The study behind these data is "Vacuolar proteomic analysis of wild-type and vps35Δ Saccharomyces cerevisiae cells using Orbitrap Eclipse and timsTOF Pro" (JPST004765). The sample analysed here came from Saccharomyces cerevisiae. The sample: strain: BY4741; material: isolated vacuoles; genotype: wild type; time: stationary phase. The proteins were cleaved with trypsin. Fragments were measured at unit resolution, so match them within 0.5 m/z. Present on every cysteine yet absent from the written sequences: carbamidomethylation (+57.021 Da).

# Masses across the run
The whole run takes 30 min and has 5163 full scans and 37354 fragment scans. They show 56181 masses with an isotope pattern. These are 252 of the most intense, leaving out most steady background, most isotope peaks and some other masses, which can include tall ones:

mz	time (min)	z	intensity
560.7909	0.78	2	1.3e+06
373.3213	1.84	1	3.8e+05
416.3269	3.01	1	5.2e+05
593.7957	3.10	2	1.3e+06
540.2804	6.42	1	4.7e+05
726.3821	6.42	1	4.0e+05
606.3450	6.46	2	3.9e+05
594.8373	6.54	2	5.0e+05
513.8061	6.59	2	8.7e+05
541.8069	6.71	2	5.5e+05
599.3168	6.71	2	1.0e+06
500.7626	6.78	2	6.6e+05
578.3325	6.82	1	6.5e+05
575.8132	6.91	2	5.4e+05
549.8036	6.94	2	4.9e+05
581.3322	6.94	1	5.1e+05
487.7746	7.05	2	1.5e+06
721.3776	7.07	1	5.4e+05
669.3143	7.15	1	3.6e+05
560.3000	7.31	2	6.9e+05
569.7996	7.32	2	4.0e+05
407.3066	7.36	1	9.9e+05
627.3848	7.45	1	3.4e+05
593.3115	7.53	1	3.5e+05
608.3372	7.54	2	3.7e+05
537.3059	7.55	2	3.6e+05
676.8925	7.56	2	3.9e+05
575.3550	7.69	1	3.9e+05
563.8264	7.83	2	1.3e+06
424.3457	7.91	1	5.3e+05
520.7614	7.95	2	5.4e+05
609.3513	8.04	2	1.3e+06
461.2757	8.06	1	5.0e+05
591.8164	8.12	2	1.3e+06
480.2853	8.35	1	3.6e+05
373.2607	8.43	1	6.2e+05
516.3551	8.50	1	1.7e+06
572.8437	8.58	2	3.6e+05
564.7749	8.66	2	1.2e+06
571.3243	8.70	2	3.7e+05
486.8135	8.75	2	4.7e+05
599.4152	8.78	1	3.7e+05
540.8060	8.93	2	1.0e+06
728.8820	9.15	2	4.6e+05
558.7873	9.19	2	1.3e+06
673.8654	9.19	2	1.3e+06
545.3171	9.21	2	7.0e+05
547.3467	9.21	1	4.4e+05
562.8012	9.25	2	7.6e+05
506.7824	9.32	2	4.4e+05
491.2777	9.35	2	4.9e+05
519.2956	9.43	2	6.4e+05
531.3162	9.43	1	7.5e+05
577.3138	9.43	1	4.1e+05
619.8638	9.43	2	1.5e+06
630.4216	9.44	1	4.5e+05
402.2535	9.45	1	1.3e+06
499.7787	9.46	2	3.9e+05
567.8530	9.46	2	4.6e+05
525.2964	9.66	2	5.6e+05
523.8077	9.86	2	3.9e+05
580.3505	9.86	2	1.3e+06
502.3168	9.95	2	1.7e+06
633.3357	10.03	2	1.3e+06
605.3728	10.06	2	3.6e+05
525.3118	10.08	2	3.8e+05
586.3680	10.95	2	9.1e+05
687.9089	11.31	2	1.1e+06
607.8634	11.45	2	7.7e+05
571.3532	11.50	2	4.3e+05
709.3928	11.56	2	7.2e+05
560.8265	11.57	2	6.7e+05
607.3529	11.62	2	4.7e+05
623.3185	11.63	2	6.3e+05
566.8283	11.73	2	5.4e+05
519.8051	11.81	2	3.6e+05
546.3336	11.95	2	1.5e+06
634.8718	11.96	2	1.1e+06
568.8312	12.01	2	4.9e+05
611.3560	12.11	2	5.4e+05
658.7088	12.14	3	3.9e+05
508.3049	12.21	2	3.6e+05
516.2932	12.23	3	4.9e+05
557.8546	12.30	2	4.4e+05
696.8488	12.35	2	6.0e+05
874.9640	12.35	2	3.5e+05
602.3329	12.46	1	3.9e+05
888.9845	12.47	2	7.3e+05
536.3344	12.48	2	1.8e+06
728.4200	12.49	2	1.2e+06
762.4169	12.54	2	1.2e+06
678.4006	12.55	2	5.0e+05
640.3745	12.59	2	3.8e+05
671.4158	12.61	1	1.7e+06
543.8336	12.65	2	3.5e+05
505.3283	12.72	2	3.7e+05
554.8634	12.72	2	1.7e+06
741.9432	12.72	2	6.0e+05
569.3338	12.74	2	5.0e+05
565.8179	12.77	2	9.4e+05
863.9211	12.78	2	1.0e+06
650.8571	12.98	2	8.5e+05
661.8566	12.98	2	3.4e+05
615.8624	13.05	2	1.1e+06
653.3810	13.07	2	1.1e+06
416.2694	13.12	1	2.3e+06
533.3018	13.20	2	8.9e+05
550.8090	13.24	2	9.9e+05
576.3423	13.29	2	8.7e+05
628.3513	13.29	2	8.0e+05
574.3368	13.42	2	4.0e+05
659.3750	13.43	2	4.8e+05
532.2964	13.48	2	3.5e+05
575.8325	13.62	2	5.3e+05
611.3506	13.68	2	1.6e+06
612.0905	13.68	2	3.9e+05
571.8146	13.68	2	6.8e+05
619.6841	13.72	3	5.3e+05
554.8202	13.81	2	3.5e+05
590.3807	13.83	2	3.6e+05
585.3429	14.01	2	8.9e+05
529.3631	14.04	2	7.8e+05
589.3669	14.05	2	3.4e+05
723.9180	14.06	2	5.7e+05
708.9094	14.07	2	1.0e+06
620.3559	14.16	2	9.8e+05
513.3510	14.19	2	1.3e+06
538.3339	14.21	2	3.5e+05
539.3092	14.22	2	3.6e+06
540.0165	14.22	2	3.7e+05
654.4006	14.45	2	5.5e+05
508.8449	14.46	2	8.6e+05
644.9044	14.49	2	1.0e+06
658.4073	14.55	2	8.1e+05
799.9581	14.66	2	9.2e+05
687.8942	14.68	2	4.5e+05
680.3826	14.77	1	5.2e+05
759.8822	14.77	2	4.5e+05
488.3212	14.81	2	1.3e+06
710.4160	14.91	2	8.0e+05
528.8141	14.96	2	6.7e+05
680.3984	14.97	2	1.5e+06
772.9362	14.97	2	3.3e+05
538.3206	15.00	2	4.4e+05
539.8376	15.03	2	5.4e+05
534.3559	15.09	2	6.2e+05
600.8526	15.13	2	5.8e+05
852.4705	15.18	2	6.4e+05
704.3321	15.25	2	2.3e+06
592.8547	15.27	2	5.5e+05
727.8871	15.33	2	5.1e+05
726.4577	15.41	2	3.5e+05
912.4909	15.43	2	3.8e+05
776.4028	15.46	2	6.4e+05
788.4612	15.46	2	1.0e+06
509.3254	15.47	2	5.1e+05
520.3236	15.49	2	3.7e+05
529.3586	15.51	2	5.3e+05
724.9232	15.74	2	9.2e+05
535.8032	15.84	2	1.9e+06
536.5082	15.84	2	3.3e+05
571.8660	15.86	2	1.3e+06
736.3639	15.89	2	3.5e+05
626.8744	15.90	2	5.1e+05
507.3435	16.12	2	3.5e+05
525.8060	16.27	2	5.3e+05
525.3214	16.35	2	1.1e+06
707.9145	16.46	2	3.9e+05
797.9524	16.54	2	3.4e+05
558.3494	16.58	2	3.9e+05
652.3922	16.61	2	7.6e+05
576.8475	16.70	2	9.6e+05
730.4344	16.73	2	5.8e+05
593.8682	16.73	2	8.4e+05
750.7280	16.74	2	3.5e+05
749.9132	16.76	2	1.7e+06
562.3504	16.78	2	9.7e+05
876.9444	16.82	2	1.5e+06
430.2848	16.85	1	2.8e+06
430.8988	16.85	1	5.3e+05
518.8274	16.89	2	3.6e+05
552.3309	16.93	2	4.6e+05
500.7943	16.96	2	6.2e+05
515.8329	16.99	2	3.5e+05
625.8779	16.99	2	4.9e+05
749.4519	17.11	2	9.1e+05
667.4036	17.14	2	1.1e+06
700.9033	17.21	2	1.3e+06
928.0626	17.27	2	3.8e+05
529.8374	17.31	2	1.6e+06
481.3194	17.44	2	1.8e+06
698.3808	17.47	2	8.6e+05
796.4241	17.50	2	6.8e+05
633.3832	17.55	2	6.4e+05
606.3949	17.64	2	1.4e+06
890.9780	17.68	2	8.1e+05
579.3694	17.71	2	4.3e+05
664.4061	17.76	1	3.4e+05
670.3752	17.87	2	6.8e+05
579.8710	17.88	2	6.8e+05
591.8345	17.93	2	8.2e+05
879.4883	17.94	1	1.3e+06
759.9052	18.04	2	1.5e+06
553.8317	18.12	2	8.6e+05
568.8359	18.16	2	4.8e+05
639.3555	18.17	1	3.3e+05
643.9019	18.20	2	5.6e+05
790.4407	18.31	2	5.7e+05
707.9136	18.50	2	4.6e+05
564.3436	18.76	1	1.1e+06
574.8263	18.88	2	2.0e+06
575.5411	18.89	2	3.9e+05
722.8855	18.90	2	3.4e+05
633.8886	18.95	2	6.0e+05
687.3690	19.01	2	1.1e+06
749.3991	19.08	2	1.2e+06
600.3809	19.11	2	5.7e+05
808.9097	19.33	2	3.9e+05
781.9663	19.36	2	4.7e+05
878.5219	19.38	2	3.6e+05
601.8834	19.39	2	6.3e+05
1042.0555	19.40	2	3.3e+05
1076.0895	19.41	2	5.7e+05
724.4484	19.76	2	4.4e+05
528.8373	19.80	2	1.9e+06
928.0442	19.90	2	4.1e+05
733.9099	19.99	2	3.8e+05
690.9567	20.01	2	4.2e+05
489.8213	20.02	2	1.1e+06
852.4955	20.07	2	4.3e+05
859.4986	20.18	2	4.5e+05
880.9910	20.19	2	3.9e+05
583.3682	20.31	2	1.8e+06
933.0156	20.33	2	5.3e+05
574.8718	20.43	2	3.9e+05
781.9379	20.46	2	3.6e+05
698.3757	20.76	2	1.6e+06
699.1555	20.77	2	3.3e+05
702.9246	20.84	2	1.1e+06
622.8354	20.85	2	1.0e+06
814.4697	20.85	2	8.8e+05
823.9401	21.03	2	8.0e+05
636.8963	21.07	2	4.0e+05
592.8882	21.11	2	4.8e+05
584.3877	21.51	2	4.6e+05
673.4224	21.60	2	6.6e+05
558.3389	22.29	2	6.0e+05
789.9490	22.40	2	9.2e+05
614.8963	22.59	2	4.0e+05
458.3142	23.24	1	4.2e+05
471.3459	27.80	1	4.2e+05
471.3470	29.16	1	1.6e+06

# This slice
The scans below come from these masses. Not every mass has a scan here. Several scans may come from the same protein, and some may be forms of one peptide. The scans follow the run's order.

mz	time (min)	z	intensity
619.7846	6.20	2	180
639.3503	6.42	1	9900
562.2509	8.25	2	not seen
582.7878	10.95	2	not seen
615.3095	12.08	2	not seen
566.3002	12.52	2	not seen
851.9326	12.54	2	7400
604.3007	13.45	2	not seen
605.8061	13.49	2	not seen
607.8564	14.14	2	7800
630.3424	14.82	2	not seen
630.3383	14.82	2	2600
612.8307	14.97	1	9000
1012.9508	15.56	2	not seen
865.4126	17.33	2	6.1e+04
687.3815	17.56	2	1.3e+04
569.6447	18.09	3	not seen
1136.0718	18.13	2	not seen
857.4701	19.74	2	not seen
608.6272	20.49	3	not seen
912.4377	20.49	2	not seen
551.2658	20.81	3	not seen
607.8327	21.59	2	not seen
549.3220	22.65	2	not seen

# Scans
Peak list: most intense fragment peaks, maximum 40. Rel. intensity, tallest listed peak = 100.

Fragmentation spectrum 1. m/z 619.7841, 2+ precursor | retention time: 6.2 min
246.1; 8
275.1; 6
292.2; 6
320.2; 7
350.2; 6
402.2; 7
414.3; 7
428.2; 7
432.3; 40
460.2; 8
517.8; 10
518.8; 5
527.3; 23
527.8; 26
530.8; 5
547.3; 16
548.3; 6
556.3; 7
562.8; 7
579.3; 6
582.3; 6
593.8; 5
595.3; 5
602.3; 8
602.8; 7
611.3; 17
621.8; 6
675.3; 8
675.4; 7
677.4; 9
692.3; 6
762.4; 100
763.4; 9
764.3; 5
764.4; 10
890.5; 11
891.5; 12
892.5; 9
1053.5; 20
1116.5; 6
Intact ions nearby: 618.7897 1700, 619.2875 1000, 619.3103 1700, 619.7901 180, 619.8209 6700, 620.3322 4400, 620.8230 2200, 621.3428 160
Peak identities: 432.3 y4; 547.3 y5; 762.4 y7; 890.5 y8; 1053.5 y9; 527.3 y9^2; 692.3 b6; 414.3 y4-H2O; 582.3 y10-H2O^2; 460.2 b4-NH3; 548.3 y5 iso1; 763.4 y7 iso1
Match: GQYQSQDPTSK
Confidence: 0.99
Protein: Coatomer subunit epsilon (SEC28, P40509)

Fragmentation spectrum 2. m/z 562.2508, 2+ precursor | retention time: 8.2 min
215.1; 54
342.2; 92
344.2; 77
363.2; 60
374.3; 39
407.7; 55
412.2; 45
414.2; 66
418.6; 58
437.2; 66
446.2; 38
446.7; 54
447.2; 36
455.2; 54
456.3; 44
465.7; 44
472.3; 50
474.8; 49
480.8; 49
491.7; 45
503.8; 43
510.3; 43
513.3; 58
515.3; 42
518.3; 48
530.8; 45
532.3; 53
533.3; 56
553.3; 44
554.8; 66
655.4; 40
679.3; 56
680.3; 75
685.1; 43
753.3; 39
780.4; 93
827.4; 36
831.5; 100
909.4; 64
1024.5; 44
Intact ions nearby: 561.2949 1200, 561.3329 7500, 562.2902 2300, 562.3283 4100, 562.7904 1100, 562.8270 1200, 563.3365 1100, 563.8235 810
Peak identities: 532.3 y4; 679.3 y5; 780.4 y6; 909.4 y7; 455.2 y7^2; 1024.5 y8; 215.1 b2; 344.2 b3; 553.3 parent-H2O^2
Match: VDETM[Oxidation]DEIR
Confidence: 0.99
Protein: Vacuolar-sorting protein SNF7 (SNF7, P39929)

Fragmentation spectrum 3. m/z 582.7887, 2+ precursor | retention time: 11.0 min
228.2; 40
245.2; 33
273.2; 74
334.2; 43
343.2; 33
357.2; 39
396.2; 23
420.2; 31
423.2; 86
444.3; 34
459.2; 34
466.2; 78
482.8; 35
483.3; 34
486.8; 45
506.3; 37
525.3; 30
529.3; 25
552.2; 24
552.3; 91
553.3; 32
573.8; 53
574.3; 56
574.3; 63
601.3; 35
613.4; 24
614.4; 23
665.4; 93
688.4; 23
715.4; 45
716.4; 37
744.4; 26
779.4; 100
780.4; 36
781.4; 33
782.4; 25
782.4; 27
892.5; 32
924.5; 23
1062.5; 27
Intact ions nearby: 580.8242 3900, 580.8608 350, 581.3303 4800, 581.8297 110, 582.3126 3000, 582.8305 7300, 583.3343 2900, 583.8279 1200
Peak identities: 423.2 y3; 552.3 y4; 665.4 y5; 779.4 y6; 892.5 y7; 273.2 b3; 613.4 b6; 245.2 a3; 573.8 parent-H2O^2; 553.3 y4 iso1; 780.4 y6 iso1
Match: SANLNLETM[Oxidation]R
Confidence: 0.99
Protein: Vacuolar-sorting protein SNF7 (SNF7, P39929)

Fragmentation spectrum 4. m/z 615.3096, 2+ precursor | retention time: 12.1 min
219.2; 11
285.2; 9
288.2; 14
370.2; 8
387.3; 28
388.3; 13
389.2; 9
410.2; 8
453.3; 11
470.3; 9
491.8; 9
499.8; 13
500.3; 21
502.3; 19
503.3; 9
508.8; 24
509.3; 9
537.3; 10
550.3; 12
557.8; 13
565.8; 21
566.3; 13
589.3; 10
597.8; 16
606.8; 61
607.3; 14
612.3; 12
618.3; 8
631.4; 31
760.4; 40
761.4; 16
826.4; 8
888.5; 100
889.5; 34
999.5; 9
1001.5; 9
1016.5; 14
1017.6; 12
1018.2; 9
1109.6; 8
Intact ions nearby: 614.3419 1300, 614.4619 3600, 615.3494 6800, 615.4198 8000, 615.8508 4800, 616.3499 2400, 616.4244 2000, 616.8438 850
Peak identities: 288.2 y2; 387.3 y3; 502.3 y4; 631.4 y5; 760.4 y6; 888.5 y8; 1016.5 y9; 508.8 y9^2; 565.8 y10^2; 470.3 b5; 370.2 y3-NH3; 999.5 y9-NH3; 453.3 b5-NH3; 826.4 b8-NH3; 503.3 y4 iso1; 761.4 y6 iso1; 889.5 y8 iso1
Match: VNQGAEEDVRI
Confidence: 0.99
Protein: Phospho-2-dehydro-3-deoxyheptonate aldolase, tyrosine-inhibited (ARO4, P32449)

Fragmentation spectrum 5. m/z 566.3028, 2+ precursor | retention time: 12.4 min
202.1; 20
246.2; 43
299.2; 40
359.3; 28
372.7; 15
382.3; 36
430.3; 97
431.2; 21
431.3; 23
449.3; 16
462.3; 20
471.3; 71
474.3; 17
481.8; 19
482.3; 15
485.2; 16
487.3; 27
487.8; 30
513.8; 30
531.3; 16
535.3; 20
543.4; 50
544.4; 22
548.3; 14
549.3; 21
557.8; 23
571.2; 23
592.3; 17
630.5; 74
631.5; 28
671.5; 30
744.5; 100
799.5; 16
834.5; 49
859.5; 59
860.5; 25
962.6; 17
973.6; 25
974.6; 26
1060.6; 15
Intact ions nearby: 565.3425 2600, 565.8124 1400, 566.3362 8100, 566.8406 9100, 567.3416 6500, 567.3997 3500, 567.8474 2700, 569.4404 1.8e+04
Peak identities: 246.2 y2; 359.3 y3; 430.3 y4; 543.4 y5; 630.5 y6; 744.5 y7; 372.7 y7^2; 859.5 y8; 973.6 y9; 487.3 y9^2; 1060.6 y10; 485.2 b5-NH3; 571.2 b6-H2O; 431.2 y4 iso1; 544.4 y5 iso1; 631.5 y6 iso1; 860.5 y8 iso1
Match: ASNDNSIALVK
Confidence: 0.99
Protein: Guanine nucleotide-exchange factor SEC12 (SEC12, P11655)

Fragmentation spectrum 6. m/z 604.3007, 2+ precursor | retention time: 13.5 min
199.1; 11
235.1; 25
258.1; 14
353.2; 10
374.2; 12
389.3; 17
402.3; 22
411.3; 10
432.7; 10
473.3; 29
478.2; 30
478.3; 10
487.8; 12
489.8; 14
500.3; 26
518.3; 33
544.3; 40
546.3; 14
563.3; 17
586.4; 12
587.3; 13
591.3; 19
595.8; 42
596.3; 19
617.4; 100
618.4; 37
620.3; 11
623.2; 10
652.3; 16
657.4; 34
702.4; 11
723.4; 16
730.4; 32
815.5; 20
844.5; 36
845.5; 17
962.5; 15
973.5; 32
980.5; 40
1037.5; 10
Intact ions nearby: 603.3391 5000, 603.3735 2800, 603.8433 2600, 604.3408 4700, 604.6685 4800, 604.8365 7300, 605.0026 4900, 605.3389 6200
Peak identities: 389.3 y3; 518.3 y4; 617.4 y5; 730.4 y6; 844.5 y7; 973.5 y8; 235.1 b2; 478.2 b4; 591.3 b5; 500.3 y4-H2O; 563.3 a5; 618.4 y5 iso1; 845.5 y7 iso1
Match: SFENIVEQNK
Confidence: 0.99
Protein: Protein transport protein BOS1 (BOS1, P25385)

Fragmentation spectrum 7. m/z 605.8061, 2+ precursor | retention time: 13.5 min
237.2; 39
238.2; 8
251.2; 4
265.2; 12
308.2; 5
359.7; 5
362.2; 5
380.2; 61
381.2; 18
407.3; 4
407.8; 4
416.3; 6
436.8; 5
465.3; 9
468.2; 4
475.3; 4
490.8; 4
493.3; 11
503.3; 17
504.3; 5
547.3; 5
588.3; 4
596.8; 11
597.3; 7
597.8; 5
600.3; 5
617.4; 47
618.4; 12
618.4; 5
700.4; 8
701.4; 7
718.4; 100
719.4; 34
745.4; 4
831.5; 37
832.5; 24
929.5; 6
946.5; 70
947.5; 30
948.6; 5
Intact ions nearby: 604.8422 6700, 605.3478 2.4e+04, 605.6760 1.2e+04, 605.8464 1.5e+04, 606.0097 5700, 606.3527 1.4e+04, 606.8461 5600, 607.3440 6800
Peak identities: 416.3 y3; 503.3 y4; 617.4 y5; 718.4 y6; 359.7 y6^2; 831.5 y7; 946.5 y8; 265.2 b2; 380.2 b3; 493.3 b4; 600.3 y5-NH3; 700.4 y6-H2O; 407.3 y7-H2O^2; 929.5 y8-NH3; 362.2 b3-H2O; 475.3 b4-H2O; 237.2 a2; 465.3 a4; 596.8 parent-H2O^2; 381.2 b3 iso1; 504.3 y4 iso1; 618.4 y5 iso1; 719.4 y6 iso1; 832.5 y7 iso1; 947.5 y8 iso1
Match: TYDLTNSLQR
Confidence: 0.99
Protein: Phosphatidylinositol-3-phosphatase SAC1 (SAC1, P32368)

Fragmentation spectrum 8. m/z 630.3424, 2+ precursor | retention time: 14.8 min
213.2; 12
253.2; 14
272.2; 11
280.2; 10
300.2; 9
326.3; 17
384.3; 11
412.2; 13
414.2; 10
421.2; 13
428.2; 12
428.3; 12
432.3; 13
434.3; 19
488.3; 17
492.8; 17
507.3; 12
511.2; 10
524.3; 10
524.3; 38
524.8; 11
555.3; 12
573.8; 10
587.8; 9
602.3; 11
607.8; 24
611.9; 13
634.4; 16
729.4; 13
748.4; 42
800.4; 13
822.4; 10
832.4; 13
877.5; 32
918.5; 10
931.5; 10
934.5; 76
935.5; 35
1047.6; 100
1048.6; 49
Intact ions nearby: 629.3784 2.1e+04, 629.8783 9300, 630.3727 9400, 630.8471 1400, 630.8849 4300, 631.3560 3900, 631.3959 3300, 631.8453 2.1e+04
Peak identities: 434.3 y4; 634.4 y6; 748.4 y7; 877.5 y8; 934.5 y9; 1047.6 y10; 524.3 y10^2; 573.8 y11^2; 213.2 b2; 326.3 b3; 935.5 y9 iso1; 1048.6 y10 iso1
Match: LVLGENSLDATK
Confidence: 0.99
Protein: Phosphatidylinositol-3-phosphatase SAC1 (SAC1, P32368)

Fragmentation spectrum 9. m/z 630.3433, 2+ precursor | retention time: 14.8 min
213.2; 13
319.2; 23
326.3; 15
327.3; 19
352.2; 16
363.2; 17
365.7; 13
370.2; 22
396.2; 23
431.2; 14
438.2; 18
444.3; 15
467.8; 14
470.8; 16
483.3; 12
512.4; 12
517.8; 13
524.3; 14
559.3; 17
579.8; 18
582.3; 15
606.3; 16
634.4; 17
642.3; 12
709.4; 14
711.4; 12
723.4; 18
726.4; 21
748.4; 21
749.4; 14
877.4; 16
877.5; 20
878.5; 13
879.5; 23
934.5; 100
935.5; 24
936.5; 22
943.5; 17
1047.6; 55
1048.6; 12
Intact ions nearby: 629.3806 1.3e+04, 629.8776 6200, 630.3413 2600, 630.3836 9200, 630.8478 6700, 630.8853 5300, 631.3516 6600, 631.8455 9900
The same precursor as scan 8 and at about the same time. The peaks in common include that scan's b2, b3, y6, y7, y8, y9, y10 and y10^2.
Peak identities: 319.2 y3; 634.4 y6; 748.4 y7; 877.5 y8; 934.5 y9; 467.8 y9^2; 1047.6 y10; 524.3 y10^2; 213.2 b2; 326.3 b3; 512.4 b5; 878.5 y8 iso1; 935.5 y9 iso1; 1048.6 y10 iso1
Match: LVLGENSLDATK
Confidence: 0.99
Protein: Phosphatidylinositol-3-phosphatase SAC1 (SAC1, P32368)

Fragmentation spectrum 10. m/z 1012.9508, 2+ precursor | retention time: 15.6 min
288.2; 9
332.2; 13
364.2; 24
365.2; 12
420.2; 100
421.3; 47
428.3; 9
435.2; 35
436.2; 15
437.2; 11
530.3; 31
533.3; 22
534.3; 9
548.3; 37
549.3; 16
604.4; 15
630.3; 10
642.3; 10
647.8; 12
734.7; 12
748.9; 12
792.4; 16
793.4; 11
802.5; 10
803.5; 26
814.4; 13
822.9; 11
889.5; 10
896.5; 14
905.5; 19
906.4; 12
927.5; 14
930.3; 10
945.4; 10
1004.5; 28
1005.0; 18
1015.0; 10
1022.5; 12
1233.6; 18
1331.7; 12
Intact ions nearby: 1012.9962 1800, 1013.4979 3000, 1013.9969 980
Peak identities: 420.2 y4; 533.3 y5; 604.4 y6; 802.5 y8; 889.5 y9; 1004.5 y10; 1233.6 y12; 364.2 b3; 435.2 b4; 548.3 b5; 792.4 b7; 906.4 b8; 288.2 y3-NH3; 1331.7 y13-NH3; 530.3 b5-H2O; 534.3 y5 iso1; 549.3 b5 iso1
Match: SEFALEDNDDSPTAIDASK
Confidence: 0.99
Protein: Guanine nucleotide-exchange factor SEC12 (SEC12, P11655)

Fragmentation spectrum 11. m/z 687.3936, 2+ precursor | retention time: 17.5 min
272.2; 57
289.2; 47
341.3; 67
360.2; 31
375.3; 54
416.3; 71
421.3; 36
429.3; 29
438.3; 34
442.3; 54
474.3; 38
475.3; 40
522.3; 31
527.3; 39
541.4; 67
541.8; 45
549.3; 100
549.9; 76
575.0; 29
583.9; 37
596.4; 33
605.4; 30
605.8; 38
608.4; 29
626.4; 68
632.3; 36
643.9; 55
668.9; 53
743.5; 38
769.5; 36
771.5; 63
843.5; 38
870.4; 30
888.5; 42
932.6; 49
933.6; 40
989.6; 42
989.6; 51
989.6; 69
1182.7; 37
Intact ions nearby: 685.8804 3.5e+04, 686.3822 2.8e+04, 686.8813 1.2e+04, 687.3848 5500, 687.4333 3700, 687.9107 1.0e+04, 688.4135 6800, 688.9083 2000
Peak identities: 541.4 y5; 769.5 y7; 932.6 y8; 989.6 y9; 643.9 y12^2; 272.2 b3; 442.3 b5; 605.4 b6
Match: SIALGYNNPALIK
Confidence: 0.99
Protein: 4-aminobutyrate aminotransferase (UGA1, P17649)

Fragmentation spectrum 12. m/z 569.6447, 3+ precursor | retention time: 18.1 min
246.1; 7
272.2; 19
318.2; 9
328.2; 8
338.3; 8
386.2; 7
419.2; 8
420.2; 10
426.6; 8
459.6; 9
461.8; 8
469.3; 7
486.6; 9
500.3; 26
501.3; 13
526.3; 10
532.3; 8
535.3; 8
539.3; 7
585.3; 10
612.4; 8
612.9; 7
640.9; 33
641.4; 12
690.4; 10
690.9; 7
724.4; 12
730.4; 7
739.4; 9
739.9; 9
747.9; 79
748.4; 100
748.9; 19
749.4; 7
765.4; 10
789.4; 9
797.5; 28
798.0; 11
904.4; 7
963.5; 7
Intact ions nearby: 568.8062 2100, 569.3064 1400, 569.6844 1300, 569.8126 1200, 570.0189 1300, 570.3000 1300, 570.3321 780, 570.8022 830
Peak identities: 500.3 y4; 765.4 y6; 963.5 y8; 612.4 y10^2; 640.9 y11^2; 690.4 y12^2; 747.9 y13^2; 797.5 y14^2; 328.2 b3
Match: LVDVGFLVVHQTHDK
Confidence: 0.99
Protein: Phosphatidylinositol-3-phosphatase SAC1 (SAC1, P32368)

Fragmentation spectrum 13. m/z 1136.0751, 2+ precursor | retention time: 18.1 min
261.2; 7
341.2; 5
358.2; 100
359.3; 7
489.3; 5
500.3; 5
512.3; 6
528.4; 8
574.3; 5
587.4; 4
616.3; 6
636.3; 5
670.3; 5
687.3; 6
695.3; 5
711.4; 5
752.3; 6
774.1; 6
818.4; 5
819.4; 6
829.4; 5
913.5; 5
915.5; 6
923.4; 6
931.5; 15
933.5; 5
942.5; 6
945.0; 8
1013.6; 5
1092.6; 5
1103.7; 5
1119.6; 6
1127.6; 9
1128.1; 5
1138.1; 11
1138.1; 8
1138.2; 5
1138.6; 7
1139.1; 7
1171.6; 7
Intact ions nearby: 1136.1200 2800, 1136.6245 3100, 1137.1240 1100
Peak identities: 358.2 y3; 528.4 y5; 942.5 y9; 489.3 b4; 818.4 b7; 931.5 b8; 341.2 y3-NH3; 587.4 b5-NH3; 687.3 b6-H2O; 913.5 b8-H2O; 1013.6 b9-NH3; 359.3 y3 iso1
Match: FLNNDTLLVAGGGGEGNNGIPNK
Confidence: 0.90
Protein: Guanine nucleotide-exchange factor SEC12 (SEC12, P11655)

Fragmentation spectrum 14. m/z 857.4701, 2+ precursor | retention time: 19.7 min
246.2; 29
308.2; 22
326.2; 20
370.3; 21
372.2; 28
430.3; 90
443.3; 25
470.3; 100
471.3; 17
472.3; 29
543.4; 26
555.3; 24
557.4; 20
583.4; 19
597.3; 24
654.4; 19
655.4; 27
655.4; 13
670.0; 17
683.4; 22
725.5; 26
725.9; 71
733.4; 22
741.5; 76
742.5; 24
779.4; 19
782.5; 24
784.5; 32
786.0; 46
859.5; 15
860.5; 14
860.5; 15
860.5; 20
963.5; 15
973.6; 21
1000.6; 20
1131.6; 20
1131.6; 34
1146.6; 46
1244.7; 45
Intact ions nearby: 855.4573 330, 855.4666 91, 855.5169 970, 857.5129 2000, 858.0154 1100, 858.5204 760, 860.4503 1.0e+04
Relative to scan 5, this peptide measures about 582.33 Da heavier. Recurring here: that scan's y2, y4, y5, y8 and y9.
Peak identities: 246.2 y2; 430.3 y4; 543.4 y5; 859.5 y8; 973.6 y9; 1131.6 y11; 1244.7 y12; 470.3 b5; 583.4 b6; 654.4 b7; 741.5 b8; 557.4 y11-H2O^2; 555.3 a6; 471.3 b5 iso1; 742.5 b8 iso1
Match: GELAVLASNDNSIALVK
Confidence: 0.99
Protein: Guanine nucleotide-exchange factor SEC12 (SEC12, P11655)

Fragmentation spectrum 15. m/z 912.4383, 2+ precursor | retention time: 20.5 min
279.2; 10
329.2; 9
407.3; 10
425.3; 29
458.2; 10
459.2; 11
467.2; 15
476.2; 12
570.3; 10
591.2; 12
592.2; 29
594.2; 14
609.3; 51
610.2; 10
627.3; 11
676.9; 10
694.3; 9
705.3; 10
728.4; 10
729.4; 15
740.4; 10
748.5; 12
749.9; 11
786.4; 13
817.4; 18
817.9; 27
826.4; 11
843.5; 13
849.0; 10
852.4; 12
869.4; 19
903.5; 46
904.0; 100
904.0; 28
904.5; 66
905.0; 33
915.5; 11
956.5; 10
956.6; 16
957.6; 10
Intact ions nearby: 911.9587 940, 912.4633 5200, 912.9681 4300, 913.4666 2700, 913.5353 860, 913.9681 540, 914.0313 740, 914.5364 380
Peak identities: 425.3 y4; 728.4 y6; 609.3 b5; 869.4 b7; 407.3 y4-H2O; 476.2 b4-H2O; 591.2 b5-H2O; 592.2 b5-NH3; 705.3 b6-NH3; 852.4 b7-NH3; 694.3 a6; 903.5 parent-H2O^2; 610.2 b5 iso1
Match: QDSYDLFLGGFRPHTA
Confidence: 0.75
Protein: Phosphatidylinositol-3-phosphatase SAC1 (SAC1, P32368), if the peptide is right

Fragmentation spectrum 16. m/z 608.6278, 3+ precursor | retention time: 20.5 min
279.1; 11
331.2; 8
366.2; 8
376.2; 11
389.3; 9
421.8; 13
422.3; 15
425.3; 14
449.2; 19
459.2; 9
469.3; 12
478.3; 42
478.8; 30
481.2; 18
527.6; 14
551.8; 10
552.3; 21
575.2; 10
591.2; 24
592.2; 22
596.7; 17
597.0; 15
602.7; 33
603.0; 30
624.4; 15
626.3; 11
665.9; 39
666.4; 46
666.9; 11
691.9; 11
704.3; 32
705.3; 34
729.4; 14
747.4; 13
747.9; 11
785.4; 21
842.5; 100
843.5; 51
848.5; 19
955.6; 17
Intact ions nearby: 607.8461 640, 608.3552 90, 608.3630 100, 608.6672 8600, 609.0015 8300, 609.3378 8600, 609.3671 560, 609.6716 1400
Peak identities: 425.3 y4; 785.4 y7; 842.5 y8; 421.8 y8^2; 955.6 y9; 478.3 y9^2; 551.8 y10^2; 665.9 y12^2; 747.4 y13^2; 848.5 y15^2; 331.2 b3; 591.2 b5-H2O; 704.3 b6-H2O; 705.3 b6-NH3; 602.7 parent-H2O^3; 843.5 y8 iso1
Match: QDSYDLFLGGFRPHTA
Confidence: 0.99
Protein: Phosphatidylinositol-3-phosphatase SAC1 (SAC1, P32368)

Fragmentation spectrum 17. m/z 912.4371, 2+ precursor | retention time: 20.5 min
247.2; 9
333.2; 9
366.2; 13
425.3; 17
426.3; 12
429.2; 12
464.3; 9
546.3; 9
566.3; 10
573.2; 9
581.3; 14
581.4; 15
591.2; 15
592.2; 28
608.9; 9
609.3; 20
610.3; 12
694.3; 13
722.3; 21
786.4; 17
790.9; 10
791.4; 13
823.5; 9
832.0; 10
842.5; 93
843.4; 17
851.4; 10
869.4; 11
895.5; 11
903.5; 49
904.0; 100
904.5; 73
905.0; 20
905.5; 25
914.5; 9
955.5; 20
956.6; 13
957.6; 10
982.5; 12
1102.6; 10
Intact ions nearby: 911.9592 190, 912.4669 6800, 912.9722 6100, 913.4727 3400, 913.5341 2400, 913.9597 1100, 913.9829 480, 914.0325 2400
Same neutral mass as scan 16, in a different charge state and at about the same time. The peaks in common include that scan's y4, y8 and y9.
Peak identities: 425.3 y4; 581.4 y5; 842.5 y8; 955.5 y9; 1102.6 y10; 790.9 y14^2; 609.3 b5; 722.3 b6; 869.4 b7; 982.5 b8; 591.2 b5-H2O; 592.2 b5-NH3; 851.4 b7-H2O; 694.3 a6; 903.5 parent-H2O^2; 843.4 y8 iso1; 956.6 y9 iso1
Match: QDSYDLFLGGFRPHTA
Confidence: 0.90
Protein: Phosphatidylinositol-3-phosphatase SAC1 (SAC1, P32368)

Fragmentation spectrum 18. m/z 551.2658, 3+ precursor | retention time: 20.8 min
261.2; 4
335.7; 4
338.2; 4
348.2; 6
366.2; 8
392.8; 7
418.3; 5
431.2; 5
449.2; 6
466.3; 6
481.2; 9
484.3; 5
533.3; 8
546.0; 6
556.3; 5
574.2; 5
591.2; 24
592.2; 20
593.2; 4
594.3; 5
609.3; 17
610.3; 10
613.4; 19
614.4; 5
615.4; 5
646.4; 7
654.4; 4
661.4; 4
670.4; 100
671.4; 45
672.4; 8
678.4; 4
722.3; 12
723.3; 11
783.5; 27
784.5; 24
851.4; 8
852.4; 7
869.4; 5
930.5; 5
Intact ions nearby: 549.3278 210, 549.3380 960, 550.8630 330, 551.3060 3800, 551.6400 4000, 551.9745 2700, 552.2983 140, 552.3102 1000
Against scan 17, this peptide measures about 172.08 Da lighter. Recurring here: that scan's b5, b6 and b7. Shifted by that mass: scan 17's y8 to 670.4 (y6 here), y9 to 783.5 (y7 here), y10 to 930.5 (y8 here).
Peak identities: 556.3 y4; 613.4 y5; 670.4 y6; 335.7 y6^2; 783.5 y7; 930.5 y8; 661.4 y11^2; 609.3 b5; 722.3 b6; 869.4 b7; 591.2 b5-H2O; 851.4 b7-H2O; 614.4 y5 iso1; 671.4 y6 iso1
Match: QDSYDLFLGGFRPH
Confidence: 0.99
Protein: Phosphatidylinositol-3-phosphatase SAC1 (SAC1, P32368)

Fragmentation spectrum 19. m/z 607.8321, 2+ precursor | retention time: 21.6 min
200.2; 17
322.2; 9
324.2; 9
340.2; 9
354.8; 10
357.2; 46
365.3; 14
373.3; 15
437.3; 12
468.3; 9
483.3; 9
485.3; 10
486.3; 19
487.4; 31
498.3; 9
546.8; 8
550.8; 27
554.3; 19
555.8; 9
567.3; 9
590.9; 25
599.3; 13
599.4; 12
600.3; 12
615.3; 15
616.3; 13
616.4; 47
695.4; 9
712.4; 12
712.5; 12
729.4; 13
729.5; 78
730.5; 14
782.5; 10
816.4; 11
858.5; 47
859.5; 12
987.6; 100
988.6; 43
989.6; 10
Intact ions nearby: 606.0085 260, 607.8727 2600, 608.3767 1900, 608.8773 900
Peak identities: 373.3 y3; 487.4 y4; 616.4 y5; 729.5 y6; 365.3 y6^2; 858.5 y7; 987.6 y8; 550.8 y9^2; 357.2 b3; 486.3 b4; 712.5 y6-NH3; 340.2 b3-NH3; 468.3 b4-H2O; 200.2 a2; 730.5 y6 iso1; 859.5 y7 iso1; 988.6 y8 iso1
Match: NIEELENLLK
Confidence: 0.99
Protein: Coatomer subunit epsilon (SEC28, P40509)

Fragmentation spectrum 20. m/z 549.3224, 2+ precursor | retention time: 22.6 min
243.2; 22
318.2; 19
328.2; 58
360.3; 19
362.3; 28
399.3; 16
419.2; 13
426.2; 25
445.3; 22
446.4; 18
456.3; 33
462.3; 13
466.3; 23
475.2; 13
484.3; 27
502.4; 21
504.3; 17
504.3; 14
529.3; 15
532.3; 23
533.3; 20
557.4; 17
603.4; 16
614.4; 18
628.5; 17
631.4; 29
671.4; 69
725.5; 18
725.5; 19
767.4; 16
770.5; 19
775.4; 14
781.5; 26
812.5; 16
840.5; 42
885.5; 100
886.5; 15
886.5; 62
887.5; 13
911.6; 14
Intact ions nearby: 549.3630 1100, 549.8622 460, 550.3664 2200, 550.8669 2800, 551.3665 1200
Peak identities: 614.4 y5; 671.4 y6; 770.5 y7; 885.5 y8; 328.2 b3; 484.3 b5; 631.4 b6; 466.3 b5-H2O; 399.3 a4; 456.3 a5; 603.4 a6; 886.5 y8 iso1
Match: LVDVGFLVVH
Confidence: 0.98
Protein: Phosphatidylinositol-3-phosphatase SAC1 (SAC1, P32368)

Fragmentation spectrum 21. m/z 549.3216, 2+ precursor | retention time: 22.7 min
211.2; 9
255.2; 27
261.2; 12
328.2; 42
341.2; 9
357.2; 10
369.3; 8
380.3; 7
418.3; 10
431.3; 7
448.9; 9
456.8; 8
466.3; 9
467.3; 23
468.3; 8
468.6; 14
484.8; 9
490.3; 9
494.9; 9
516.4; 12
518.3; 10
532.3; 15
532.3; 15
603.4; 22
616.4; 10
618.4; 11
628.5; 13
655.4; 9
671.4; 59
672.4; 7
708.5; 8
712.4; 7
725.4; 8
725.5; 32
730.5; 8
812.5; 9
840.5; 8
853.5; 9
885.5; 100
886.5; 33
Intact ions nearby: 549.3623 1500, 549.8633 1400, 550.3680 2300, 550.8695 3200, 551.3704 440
Same precursor as scan 20 and at about the same time. Shared peaks include that scan's b3, y6 and y8.
Peak identities: 255.2 y2; 467.3 y4; 671.4 y6; 885.5 y8; 328.2 b3; 466.3 b5-H2O; 603.4 a6; 468.3 y4 iso1; 672.4 y6 iso1; 886.5 y8 iso1
Match: LVDVGFLVVH
Confidence: 0.98
Protein: Phosphatidylinositol-3-phosphatase SAC1 (SAC1, P32368)

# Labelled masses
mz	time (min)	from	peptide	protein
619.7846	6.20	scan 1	GQYQSQDPTSK	SEC28
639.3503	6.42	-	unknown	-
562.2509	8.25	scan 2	VDETM[Oxidation]DEIR	SNF7
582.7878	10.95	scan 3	SANLNLETM[Oxidation]R	SNF7
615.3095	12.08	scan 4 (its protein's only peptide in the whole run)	VNQGAEEDVRI	ARO4 (rests on one peptide)
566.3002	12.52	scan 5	ASNDNSIALVK	SEC12
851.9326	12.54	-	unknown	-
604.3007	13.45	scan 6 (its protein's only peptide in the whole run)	SFENIVEQNK	BOS1 (rests on one peptide)
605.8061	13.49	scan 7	TYDLTNSLQR	SAC1
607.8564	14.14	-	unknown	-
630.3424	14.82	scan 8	LVLGENSLDATK	SAC1
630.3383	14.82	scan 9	LVLGENSLDATK	SAC1
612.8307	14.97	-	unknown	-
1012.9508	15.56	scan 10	SEFALEDNDDSPTAIDASK	SEC12
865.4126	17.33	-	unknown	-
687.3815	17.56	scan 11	SIALGYNNPALIK	UGA1
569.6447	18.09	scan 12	LVDVGFLVVHQTHDK	SAC1
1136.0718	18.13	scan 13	FLNNDTLLVAGGGGEGNNGIPNK	SEC12
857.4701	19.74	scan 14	GELAVLASNDNSIALVK	SEC12
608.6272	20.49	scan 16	QDSYDLFLGGFRPHTA	SAC1
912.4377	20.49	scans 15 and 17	QDSYDLFLGGFRPHTA	SAC1
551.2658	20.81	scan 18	QDSYDLFLGGFRPH	SAC1
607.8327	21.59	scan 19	NIEELENLLK	SEC28
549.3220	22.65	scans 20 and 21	LVDVGFLVVH	SAC1

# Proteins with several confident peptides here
- Scans 1 and 19: 2 peptides of Coatomer subunit epsilon (SEC28, P40509). These scans cover residues 45-55 and 71-80 of its 296 residues.
- Scans 2 and 3: 2 peptides of Vacuolar-sorting protein SNF7 (SNF7, P39929). These scans cover residues 96-105 and 126-134 of its 240 residues.
- Scans 5, 10, 13 and 14: 4 peptides of Guanine nucleotide-exchange factor SEC12 (SEC12, P11655). These scans cover residues 19-41, 62-80 and 278-294 of its 471 residues.
- Scans 7, 8, 9, 12, 16, 17, 18, 20 and 21: 6 peptides of Phosphatidylinositol-3-phosphatase SAC1 (SAC1, P32368). These scans cover residues 129-138, 275-286, 495-510 and 585-599 of its 623 residues. Scan 15 may belong here too.